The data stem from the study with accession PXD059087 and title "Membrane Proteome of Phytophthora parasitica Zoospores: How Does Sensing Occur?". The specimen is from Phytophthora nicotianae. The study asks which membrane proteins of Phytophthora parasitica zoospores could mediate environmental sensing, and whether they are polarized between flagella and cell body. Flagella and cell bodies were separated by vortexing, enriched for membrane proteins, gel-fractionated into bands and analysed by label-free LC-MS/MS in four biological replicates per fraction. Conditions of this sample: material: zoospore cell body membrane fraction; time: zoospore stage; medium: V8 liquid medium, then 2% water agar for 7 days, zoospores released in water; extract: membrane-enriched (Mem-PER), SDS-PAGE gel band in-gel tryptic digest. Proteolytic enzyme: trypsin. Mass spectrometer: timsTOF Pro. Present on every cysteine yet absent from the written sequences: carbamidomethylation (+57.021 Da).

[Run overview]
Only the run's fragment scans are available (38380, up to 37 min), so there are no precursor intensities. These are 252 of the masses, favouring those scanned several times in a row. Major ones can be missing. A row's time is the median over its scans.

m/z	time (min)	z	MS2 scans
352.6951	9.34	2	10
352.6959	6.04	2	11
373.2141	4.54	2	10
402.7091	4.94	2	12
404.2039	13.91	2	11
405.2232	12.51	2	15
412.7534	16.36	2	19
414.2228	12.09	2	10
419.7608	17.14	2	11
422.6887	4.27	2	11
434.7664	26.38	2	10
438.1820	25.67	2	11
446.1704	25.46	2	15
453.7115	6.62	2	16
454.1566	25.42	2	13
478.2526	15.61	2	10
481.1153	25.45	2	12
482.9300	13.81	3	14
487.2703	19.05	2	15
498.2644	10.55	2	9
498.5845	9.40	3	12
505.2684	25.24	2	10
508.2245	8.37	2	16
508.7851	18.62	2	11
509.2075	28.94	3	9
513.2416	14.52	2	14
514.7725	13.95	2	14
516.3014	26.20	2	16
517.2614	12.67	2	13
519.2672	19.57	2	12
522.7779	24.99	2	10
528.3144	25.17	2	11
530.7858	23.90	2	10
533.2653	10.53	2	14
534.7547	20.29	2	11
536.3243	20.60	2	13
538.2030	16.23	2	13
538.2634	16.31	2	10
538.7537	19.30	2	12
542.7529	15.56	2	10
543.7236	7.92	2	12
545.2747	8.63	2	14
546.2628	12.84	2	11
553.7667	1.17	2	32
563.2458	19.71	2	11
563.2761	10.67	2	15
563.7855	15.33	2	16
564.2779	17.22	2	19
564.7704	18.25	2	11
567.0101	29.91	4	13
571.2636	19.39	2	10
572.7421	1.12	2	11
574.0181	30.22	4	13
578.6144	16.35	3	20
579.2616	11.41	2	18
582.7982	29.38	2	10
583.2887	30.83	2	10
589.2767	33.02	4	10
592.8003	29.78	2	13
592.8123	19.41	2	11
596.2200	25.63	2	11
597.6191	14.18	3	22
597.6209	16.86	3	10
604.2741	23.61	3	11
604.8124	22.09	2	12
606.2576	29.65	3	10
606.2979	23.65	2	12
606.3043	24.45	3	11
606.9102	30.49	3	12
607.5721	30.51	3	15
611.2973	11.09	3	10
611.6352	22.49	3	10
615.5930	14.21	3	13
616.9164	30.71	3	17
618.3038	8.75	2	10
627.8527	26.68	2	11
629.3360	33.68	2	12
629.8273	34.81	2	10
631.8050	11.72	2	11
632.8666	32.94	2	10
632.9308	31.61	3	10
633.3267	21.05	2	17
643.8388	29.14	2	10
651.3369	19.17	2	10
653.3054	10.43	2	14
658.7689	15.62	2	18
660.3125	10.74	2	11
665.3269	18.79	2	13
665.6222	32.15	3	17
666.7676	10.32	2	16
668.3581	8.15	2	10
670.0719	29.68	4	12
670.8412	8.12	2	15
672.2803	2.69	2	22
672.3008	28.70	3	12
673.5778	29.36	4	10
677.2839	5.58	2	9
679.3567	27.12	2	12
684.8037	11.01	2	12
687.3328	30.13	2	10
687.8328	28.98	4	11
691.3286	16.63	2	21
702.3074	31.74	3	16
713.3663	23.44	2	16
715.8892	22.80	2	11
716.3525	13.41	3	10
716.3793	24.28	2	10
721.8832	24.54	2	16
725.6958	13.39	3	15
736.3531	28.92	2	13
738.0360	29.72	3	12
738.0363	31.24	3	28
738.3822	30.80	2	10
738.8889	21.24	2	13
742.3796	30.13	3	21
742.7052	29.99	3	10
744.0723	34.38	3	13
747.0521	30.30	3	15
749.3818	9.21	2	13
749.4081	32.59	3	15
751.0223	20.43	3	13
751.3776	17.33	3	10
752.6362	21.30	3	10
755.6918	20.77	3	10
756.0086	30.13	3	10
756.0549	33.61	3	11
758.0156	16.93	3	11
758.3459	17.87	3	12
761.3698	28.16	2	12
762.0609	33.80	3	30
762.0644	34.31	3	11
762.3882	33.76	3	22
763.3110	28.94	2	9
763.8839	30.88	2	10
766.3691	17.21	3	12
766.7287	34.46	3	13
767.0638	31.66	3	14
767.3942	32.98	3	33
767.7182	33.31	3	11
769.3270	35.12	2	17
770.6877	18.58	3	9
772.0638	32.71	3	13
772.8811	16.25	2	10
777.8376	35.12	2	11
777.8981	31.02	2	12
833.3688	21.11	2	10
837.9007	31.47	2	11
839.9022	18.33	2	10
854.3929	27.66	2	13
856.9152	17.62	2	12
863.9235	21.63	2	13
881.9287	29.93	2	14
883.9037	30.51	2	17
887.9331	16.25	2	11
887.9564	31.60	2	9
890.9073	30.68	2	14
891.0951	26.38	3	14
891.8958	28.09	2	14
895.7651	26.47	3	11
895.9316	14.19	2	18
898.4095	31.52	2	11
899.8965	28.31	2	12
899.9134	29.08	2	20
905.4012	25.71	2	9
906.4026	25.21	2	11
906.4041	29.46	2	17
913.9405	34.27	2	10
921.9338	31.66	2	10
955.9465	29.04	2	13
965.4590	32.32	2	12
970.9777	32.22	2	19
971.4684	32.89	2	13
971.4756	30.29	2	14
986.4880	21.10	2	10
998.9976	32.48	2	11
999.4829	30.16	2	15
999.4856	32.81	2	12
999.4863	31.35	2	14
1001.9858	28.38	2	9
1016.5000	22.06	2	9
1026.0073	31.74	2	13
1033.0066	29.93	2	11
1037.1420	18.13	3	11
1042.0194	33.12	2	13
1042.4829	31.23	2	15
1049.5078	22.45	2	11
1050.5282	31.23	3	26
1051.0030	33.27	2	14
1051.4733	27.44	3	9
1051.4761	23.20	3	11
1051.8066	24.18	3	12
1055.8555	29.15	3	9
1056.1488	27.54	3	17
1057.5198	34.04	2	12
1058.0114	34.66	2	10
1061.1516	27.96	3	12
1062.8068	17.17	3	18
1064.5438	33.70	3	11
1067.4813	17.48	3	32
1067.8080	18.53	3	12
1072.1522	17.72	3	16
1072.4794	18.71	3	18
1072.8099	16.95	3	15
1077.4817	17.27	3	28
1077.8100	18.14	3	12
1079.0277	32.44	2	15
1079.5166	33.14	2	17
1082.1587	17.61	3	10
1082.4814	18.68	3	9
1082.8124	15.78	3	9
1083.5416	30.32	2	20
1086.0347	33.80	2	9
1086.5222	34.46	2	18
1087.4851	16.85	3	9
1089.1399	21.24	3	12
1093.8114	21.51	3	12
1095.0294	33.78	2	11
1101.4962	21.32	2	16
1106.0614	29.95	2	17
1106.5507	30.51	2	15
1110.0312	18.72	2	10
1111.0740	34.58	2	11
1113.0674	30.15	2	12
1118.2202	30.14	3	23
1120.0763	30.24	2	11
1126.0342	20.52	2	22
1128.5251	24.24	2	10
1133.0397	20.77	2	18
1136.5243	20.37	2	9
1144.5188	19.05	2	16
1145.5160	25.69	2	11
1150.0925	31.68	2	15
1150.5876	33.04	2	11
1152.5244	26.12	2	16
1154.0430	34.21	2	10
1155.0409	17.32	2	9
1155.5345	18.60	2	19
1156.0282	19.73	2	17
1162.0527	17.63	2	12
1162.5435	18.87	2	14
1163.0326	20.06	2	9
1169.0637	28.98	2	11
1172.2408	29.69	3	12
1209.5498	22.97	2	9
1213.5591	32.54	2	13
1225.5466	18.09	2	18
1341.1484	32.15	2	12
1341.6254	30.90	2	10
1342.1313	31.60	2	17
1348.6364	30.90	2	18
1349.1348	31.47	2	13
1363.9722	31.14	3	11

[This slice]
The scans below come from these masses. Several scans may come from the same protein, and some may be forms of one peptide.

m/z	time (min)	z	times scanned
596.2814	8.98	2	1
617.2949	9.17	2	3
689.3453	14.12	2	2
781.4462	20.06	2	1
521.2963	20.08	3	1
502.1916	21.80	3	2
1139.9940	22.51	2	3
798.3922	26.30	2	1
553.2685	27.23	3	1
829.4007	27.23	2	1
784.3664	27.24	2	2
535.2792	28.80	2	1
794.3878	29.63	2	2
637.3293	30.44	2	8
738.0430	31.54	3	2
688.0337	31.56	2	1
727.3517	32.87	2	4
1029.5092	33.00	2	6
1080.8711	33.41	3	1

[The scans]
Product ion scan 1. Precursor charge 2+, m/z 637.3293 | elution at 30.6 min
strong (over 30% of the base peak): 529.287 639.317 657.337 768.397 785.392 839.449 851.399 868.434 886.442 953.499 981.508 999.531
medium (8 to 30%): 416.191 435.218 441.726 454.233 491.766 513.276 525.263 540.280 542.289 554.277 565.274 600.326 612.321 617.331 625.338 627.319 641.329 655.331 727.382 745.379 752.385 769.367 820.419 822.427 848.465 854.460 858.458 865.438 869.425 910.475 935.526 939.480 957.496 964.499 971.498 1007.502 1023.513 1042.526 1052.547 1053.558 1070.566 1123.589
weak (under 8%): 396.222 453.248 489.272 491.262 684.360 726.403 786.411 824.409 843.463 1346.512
Annotated peaks: -
Putative IDs: unassigned

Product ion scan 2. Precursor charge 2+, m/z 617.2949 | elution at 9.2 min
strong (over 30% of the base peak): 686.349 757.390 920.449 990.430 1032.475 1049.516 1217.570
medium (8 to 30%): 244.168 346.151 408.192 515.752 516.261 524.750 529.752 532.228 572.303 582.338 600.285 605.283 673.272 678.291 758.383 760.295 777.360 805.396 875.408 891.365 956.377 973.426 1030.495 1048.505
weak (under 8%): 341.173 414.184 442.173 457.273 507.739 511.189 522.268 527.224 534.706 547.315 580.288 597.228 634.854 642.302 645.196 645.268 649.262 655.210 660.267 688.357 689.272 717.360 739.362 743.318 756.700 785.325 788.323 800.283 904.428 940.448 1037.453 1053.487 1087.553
Annotated peaks:
- 920.449: y8
- 757.390: y7
- 686.349: y6
- 990.430: b9
- 1048.505: y9
- 244.168: y2
- 1030.495: y9-H2O
- 524.750: y9^2
- 515.752: y9-H2O^2
- 891.365: b8
- 572.303: y5
- 760.295: b7-NH3
- 457.273: y4
- 739.362: y7-H2O
- 645.268: b6-NH3
Putative IDs:
  GQQYANDNVPK (99%)
Protein: ABC transporter domain-containing protein (L915_01508, W2HJZ9)

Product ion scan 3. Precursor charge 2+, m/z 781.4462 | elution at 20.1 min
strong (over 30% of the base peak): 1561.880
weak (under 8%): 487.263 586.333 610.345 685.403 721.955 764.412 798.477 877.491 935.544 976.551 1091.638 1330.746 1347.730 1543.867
Annotated peaks:
- 1561.880: precursor
- 1347.730: y13
- 935.544: y9
- 610.345: y12^2
- 1330.746: b13
- 685.403: y7
- 1091.638: y11
- 976.551: b9
- 586.333: y6
- 764.412: b7
- 487.263: y5
- 798.477: y8
- 877.491: b8
Putative IDs:
  TLQQGVHIVVGTPGR (99%)
Protein: RNA helicase (AM587_10009603, W2K4Z6)

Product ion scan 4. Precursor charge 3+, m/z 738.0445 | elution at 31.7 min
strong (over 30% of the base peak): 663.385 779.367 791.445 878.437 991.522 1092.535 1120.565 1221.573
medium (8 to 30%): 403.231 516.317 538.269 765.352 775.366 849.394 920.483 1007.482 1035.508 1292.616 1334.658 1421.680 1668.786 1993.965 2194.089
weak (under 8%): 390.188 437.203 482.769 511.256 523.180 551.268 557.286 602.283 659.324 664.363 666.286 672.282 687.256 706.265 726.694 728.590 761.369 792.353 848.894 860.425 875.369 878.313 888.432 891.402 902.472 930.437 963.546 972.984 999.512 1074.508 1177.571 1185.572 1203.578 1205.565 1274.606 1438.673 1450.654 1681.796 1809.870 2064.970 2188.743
Annotated peaks: -
Putative IDs: no confident match
Some peaks fit a peptide that may have been co-isolated: LGEHNIDVLEGNEQFINAAK (3+, m/z 737.70): y4 403.231, y5 516.317, y6 663.385, b7 779.367, y7 791.445, b8 878.437, y8 920.483, b9 991.522, b10 1120.565, b18 1993.965

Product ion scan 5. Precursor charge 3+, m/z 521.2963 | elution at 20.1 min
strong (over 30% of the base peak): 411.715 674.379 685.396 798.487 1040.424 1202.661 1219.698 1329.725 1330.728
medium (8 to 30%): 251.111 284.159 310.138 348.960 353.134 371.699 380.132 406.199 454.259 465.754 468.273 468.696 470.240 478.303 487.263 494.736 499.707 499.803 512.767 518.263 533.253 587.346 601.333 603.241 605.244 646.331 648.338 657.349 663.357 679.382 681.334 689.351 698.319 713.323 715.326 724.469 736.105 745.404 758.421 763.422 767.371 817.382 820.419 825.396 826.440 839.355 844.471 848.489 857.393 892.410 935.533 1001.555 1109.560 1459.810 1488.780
The same neutral mass as scan 3, at another charge and at about the same time. The peaks in common include scan 3's b13, y5, y7, y8 and y9.
Annotated peaks:
- 685.396: y7
- 674.379: y13^2
- 1330.728: b13
- 1329.725: y13-H2O
- 1219.698: y12
- 798.487: y8
- 1202.661: y12-NH3
- 487.263: y5
- 468.273: y9^2
- 601.333: y12-H2O^2
- 470.240: y5-NH3
- 935.533: y9
Putative IDs:
  TLQQGVHIVVGTPGR (98%)
Protein: RNA helicase (AM587_10009603, W2K4Z6)

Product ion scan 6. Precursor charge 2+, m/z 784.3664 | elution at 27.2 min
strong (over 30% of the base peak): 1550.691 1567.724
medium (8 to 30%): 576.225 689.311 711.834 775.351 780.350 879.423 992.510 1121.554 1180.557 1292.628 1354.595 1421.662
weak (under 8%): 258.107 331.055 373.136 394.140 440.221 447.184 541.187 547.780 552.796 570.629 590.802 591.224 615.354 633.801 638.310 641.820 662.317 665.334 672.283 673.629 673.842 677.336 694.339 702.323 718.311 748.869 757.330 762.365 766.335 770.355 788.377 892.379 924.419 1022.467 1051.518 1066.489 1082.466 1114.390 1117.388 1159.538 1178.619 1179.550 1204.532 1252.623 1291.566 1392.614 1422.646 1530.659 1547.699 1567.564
Annotated peaks:
- 1567.724: precursor
- 992.510: y8
- 879.423: y7
- 1121.554: y9
- 689.311: b6
- 775.351: precursor-H2O^2
- 780.350: y6
- 576.225: b5
- 665.334: y5
- 447.184: b4
- 788.377: b7
- 440.221: y7^2
Putative IDs:
  SMDLEIVDM[Oxidation]ELTR (90%)
Protein: EamA domain-containing protein (AM587_10015400, W2L0A4)

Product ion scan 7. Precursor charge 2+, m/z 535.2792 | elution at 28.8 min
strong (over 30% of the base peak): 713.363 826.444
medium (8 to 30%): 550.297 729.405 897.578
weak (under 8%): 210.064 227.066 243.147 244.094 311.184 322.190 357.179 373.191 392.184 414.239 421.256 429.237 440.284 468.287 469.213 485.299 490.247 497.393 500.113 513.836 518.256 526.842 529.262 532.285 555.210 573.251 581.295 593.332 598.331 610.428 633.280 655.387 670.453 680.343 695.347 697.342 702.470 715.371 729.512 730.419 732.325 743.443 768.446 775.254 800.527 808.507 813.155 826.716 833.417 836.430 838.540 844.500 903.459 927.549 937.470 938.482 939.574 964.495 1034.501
Annotated peaks:
- 713.363: y5
- 826.444: y6
- 550.297: y4
- 532.285: y4-H2O
- 421.256: y3
- 357.179: b3
- 244.094: b2
- 695.347: y5-H2O
- 227.066: b2-NH3
- 937.470: y7-NH3
- 392.184: internal-YEV
- 322.190: y2
Putative IDs:
  DQIYEVFR (75%)
  another sequence or form (25%)
Protein: RNA helicase (AM587_10009603, W2K4Z6), if the peptide is right

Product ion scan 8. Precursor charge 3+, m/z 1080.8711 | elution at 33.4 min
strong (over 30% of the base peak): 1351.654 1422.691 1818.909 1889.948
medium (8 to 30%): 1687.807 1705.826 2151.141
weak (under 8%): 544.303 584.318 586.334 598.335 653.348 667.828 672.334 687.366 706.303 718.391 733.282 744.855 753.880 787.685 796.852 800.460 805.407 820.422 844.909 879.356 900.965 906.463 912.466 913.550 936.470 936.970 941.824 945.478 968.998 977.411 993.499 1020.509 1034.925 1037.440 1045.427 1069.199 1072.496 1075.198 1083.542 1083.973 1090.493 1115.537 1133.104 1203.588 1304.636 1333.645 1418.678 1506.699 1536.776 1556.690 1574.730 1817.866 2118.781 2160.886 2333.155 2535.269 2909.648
Annotated peaks:
- 1351.654: y15
- 1889.948: b22
- 1818.909: b21
- 1422.691: y16
- 1687.807: b20-H2O
- 1705.826: b20
- 1574.730: b19-H2O
- 1304.636: b15
- 977.411: b12
- 1333.645: y15-H2O
- 968.998: y22^2
- 718.391: y8
- 1075.198: precursor-NH3^3
- 706.303: b9
- 1090.493: b13
- 1203.588: b14
- 993.499: y11
- 805.407: y9
- 906.463: y10
- 1418.678: b17
- 2535.269: y28
- 1072.496: b13-H2O
Putative IDs:
  SGSSTGSAAGDVLLTGGSSLLAPSSSSTSSSAAGAVR (90%)
Protein: Quinone oxidoreductase (AM588_10000742, A0A0W8CL17)

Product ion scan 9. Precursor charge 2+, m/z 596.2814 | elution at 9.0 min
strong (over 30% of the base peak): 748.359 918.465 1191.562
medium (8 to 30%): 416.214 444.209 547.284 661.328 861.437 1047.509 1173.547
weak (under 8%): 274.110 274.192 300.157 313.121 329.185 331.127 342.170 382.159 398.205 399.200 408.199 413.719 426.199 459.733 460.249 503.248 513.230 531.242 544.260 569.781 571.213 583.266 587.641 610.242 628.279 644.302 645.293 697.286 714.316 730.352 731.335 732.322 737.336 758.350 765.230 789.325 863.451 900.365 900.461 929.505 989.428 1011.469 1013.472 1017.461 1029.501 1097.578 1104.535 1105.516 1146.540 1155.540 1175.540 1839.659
Annotated peaks:
- 748.359: y7
- 1191.562: precursor
- 918.465: y9
- 661.328: y6
- 861.437: y8
- 444.209: b5
- 1047.509: y10
- 547.284: y5
- 416.214: a5
- 460.249: y4
- 1029.501: y10-H2O
- 731.335: y7-NH3
- 531.242: b6
- 1104.535: y11
- 645.293: b7
- 331.127: b4
- 426.199: b5-H2O
- 900.365: b10-H2O
- 732.322: b8
- 544.260: y11-NH3^2
- 1017.461: b11
- 513.230: b6-H2O
- 274.192: y2
- 900.461: y9-H2O
- 714.316: b8-H2O
- 644.302: y6-NH3
- 503.248: a6
- 730.352: y7-H2O
- 459.733: y9^2
- 300.157: internal-EGL
- 789.325: b9
Putative IDs:
  SGEGLSNSGEVR (99%)
Protein: Quinone oxidoreductase (AM588_10000742, A0A0W8CL17)

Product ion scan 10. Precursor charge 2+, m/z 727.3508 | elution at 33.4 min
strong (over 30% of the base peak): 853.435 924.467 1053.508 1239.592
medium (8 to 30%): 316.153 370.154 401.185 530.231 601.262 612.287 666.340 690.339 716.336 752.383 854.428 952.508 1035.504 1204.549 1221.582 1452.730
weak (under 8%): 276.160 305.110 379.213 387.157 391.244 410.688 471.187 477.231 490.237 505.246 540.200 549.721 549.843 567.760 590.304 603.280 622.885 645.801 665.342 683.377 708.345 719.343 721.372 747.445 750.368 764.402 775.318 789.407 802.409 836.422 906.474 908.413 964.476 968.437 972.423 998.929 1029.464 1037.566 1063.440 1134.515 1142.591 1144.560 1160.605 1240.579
Annotated peaks:
- 924.467: y8
- 1053.508: y9
- 853.435: y7
- 1239.592: y10
- 752.383: y6
- 401.185: b3
- 1221.582: y10-H2O
- 1035.504: y9-H2O
- 530.231: b4
- 601.262: b5
- 665.342: y5
- 276.160: y2
- 906.474: y8-H2O
Putative IDs:
  DVWEATSFELEK (99%)
Protein: phosphoribosylformylglycinamidine synthase (L914_08754, W2NF60)

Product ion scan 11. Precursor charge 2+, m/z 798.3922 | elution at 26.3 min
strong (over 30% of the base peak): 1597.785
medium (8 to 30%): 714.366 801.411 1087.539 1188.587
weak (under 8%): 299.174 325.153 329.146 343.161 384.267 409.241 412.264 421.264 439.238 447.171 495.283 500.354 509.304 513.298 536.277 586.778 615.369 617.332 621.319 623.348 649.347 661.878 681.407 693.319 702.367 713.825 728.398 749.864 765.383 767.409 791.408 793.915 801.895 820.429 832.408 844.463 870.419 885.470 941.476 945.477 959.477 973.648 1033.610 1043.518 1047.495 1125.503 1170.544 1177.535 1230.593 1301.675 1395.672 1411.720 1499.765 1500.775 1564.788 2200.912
Annotated peaks: -
Putative IDs: none found

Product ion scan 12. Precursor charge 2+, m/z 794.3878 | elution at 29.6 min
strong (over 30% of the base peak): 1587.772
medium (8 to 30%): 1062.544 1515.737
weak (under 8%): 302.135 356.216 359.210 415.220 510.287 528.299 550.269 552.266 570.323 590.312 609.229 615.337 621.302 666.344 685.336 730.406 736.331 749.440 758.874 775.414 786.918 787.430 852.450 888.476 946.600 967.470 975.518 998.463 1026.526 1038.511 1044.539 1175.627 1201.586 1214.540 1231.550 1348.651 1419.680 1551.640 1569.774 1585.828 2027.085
Annotated peaks:
- 1587.772: precursor
- 1038.511: y9
- 1201.586: y10
- 1348.651: y11
- 415.220: internal-VSEV
- 590.312: y5
- 550.269: b5
- 621.302: b6
- 758.874: y13^2
- 736.331: b7
- 967.470: y8
- 998.463: b9
- 1214.540: b11
- 1419.680: y12
- 852.450: y7
Putative IDs:
  APAFYADYVSEVQK (99%)
Protein: Glutamate/phenylalanine/leucine/valine/L-tryptophan dehydrogenase C-terminal domain-containing protein (L916_12665, W2ILT5)

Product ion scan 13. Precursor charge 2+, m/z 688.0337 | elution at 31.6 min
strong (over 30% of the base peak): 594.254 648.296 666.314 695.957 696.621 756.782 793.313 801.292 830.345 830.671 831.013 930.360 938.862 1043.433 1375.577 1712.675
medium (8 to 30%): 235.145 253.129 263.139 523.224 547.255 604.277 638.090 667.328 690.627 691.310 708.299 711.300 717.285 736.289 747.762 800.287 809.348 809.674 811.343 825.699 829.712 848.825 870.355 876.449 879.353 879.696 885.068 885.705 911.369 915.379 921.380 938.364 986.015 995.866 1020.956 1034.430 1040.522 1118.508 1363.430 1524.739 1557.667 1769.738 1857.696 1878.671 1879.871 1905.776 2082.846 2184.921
Annotated peaks: -
Putative IDs: not identified

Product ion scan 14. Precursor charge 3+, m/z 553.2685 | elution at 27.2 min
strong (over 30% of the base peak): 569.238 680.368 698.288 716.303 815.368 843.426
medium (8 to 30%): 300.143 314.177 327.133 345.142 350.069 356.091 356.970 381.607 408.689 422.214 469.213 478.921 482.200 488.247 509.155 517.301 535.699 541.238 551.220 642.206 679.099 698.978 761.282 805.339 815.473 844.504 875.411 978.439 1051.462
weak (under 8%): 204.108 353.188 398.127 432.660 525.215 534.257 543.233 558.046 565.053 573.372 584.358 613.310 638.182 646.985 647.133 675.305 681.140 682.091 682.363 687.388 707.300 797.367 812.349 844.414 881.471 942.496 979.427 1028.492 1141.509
Annotated peaks:
- 716.303: b7
- 843.426: y7
- 698.288: b7-H2O
- 815.368: b8
- 680.368: y6
- 569.238: b6
- 978.439: b9
- 422.214: y7^2
- 517.301: y5
- 541.238: a6
- 551.220: b6-H2O
- 482.200: b5
- 327.133: internal-YY
- 797.367: b8-H2O
- 1141.509: b10
- 942.496: y8
Putative IDs:
  THAGDSFVYYVDVGK (90%)
Protein: phosphoribosylformylglycinamidine synthase (L914_08754, W2NF60)

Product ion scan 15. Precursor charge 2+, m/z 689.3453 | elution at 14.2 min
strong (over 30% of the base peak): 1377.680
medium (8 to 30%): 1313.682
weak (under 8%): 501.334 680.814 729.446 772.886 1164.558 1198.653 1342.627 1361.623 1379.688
Annotated peaks: -
Putative IDs: no confident match

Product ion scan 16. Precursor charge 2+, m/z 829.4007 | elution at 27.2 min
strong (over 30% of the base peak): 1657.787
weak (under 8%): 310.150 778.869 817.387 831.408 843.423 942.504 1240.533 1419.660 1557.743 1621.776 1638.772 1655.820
Annotated peaks:
- 1657.787: precursor
- 778.869: y14^2
- 310.150: b3
- 843.423: y7
Putative IDs:
  THAGDSFVYYVDVGK (90%)
Protein: phosphoribosylformylglycinamidine synthase (L914_08754, W2NF60)

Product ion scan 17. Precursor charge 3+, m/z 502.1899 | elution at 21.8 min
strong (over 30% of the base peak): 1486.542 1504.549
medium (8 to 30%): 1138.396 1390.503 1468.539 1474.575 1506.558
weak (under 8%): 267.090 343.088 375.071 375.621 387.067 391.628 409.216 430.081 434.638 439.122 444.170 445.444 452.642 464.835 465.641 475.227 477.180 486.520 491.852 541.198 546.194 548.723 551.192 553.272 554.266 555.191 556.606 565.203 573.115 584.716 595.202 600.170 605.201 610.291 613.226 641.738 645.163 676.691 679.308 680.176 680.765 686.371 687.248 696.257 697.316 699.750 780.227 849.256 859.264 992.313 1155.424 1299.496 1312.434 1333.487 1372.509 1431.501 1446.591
Annotated peaks: -
Putative IDs: unassigned

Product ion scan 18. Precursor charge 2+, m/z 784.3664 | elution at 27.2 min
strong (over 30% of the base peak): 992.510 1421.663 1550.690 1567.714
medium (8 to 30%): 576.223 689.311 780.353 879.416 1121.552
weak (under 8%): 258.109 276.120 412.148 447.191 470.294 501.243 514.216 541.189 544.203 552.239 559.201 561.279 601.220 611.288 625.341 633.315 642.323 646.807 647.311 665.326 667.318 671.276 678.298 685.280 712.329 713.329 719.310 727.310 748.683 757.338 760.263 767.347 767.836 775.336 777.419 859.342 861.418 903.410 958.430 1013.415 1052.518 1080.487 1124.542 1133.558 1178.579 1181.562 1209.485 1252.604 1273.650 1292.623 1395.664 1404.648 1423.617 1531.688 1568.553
Same precursor as scan 6 and at about the same time. Shared peaks include that scan's b4, b5, b6, y5, y6, y7, y8 and y9.
Annotated peaks:
- 992.510: y8
- 879.416: y7
- 1121.552: y9
- 689.311: b6
- 576.223: b5
- 780.353: y6
- 665.326: y5
- 647.311: y5-H2O
- 447.191: b4
- 561.279: y9^2
- 861.418: y7-H2O
- 903.410: b8
Putative IDs:
  SMDLEIVDM[Oxidation]ELTR (90%)
Protein: EamA domain-containing protein (AM587_10015400, W2L0A4)

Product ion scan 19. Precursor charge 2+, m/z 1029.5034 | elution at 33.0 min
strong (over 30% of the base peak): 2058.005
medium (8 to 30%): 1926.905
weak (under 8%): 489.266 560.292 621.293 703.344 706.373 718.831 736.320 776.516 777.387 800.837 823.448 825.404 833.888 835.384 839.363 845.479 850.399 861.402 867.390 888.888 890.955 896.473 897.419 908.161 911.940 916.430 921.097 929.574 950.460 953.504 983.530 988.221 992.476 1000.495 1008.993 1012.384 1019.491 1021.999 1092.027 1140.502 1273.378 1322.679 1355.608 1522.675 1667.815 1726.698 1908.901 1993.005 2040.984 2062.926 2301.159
Annotated peaks: -
Putative IDs: no reliable match

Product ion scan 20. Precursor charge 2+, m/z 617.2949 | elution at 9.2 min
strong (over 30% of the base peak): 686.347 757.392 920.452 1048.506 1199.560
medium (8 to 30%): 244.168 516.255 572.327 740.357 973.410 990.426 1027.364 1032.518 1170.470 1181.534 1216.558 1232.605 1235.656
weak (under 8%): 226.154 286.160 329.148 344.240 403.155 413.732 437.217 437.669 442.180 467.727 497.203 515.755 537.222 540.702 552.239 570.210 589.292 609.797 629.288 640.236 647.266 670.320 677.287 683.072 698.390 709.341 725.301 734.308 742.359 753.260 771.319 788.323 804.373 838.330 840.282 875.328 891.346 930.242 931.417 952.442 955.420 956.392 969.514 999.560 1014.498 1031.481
Same precursor as scan 2 and at about the same time. The peaks in common include scan 2's b8, b9, y2, y6, y7, y8 and y9.
Annotated peaks:
- 920.452: y8
- 757.392: y7
- 1048.506: y9
- 686.347: y6
- 990.426: b9
- 973.410: b9-NH3
- 244.168: y2
- 740.357: y7-NH3
- 515.755: y9-H2O^2
- 891.346: b8
- 226.154: y2-H2O
- 1031.481: y9-NH3
- 329.148: internal-DNV
Putative IDs:
  GQQYANDNVPK (99%)
Protein: ABC transporter domain-containing protein (L915_01508, W2HJZ9)

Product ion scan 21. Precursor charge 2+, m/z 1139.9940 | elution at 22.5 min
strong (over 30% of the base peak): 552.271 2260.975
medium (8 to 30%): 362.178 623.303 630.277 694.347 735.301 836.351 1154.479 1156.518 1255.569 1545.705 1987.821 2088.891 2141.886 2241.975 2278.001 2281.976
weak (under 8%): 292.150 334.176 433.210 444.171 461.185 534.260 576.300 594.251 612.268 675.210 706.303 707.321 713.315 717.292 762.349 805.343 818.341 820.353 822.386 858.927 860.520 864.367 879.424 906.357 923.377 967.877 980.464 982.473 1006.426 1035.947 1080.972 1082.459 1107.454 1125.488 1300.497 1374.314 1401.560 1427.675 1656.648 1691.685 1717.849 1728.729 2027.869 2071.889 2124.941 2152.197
Annotated peaks: -
Putative IDs: not identified

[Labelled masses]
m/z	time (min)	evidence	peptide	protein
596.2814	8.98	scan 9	SGEGLSNSGEVR	Quinone oxidoreductase (A0A0W8CL17)
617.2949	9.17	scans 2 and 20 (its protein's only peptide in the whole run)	GQQYANDNVPK	ABC transporter domain-containing protein (W2HJZ9) (rests on one peptide)
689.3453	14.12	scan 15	no label	-
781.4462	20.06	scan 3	TLQQGVHIVVGTPGR	RNA helicase (W2K4Z6)
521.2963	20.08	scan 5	TLQQGVHIVVGTPGR	RNA helicase (W2K4Z6)
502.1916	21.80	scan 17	no label	-
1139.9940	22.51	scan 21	no label	-
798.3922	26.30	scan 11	no label	-
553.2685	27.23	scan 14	THAGDSFVYYVDVGK	phosphoribosylformylglycinamidine synthase (W2NF60)
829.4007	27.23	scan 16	THAGDSFVYYVDVGK	phosphoribosylformylglycinamidine synthase (W2NF60)
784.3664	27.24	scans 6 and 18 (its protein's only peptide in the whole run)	SMDLEIVDM[Oxidation]ELTR	EamA domain-containing protein (W2L0A4) (rests on one peptide)
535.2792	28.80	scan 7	DQIYEVFR (uncertain)	RNA helicase (W2K4Z6), if the peptide is right
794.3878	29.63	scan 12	APAFYADYVSEVQK	Glutamate/phenylalanine/leucine/valine/L-tryptophan dehydrogenase C-terminal domain-containing protein (W2ILT5)
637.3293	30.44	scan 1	no label	-
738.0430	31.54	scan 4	no label	-
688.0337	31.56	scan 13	no label	-
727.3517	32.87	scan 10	DVWEATSFELEK	phosphoribosylformylglycinamidine synthase (W2NF60)
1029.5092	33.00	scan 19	no label	-
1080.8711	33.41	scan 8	SGSSTGSAAGDVLLTGGSSLLAPSSSSTSSSAAGAVR	Quinone oxidoreductase (A0A0W8CL17)

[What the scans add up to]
- Scans 8 and 9: 2 peptides of Quinone oxidoreductase (AM588_10000742, A0A0W8CL17). These scans cover residues 611-622 and 669-705 of its 1671 residues.
- Scans 10, 14 and 16: 2 peptides of phosphoribosylformylglycinamidine synthase (L914_08754, W2NF60). These scans cover residues 873-887 and 1041-1052 of its 1365 residues.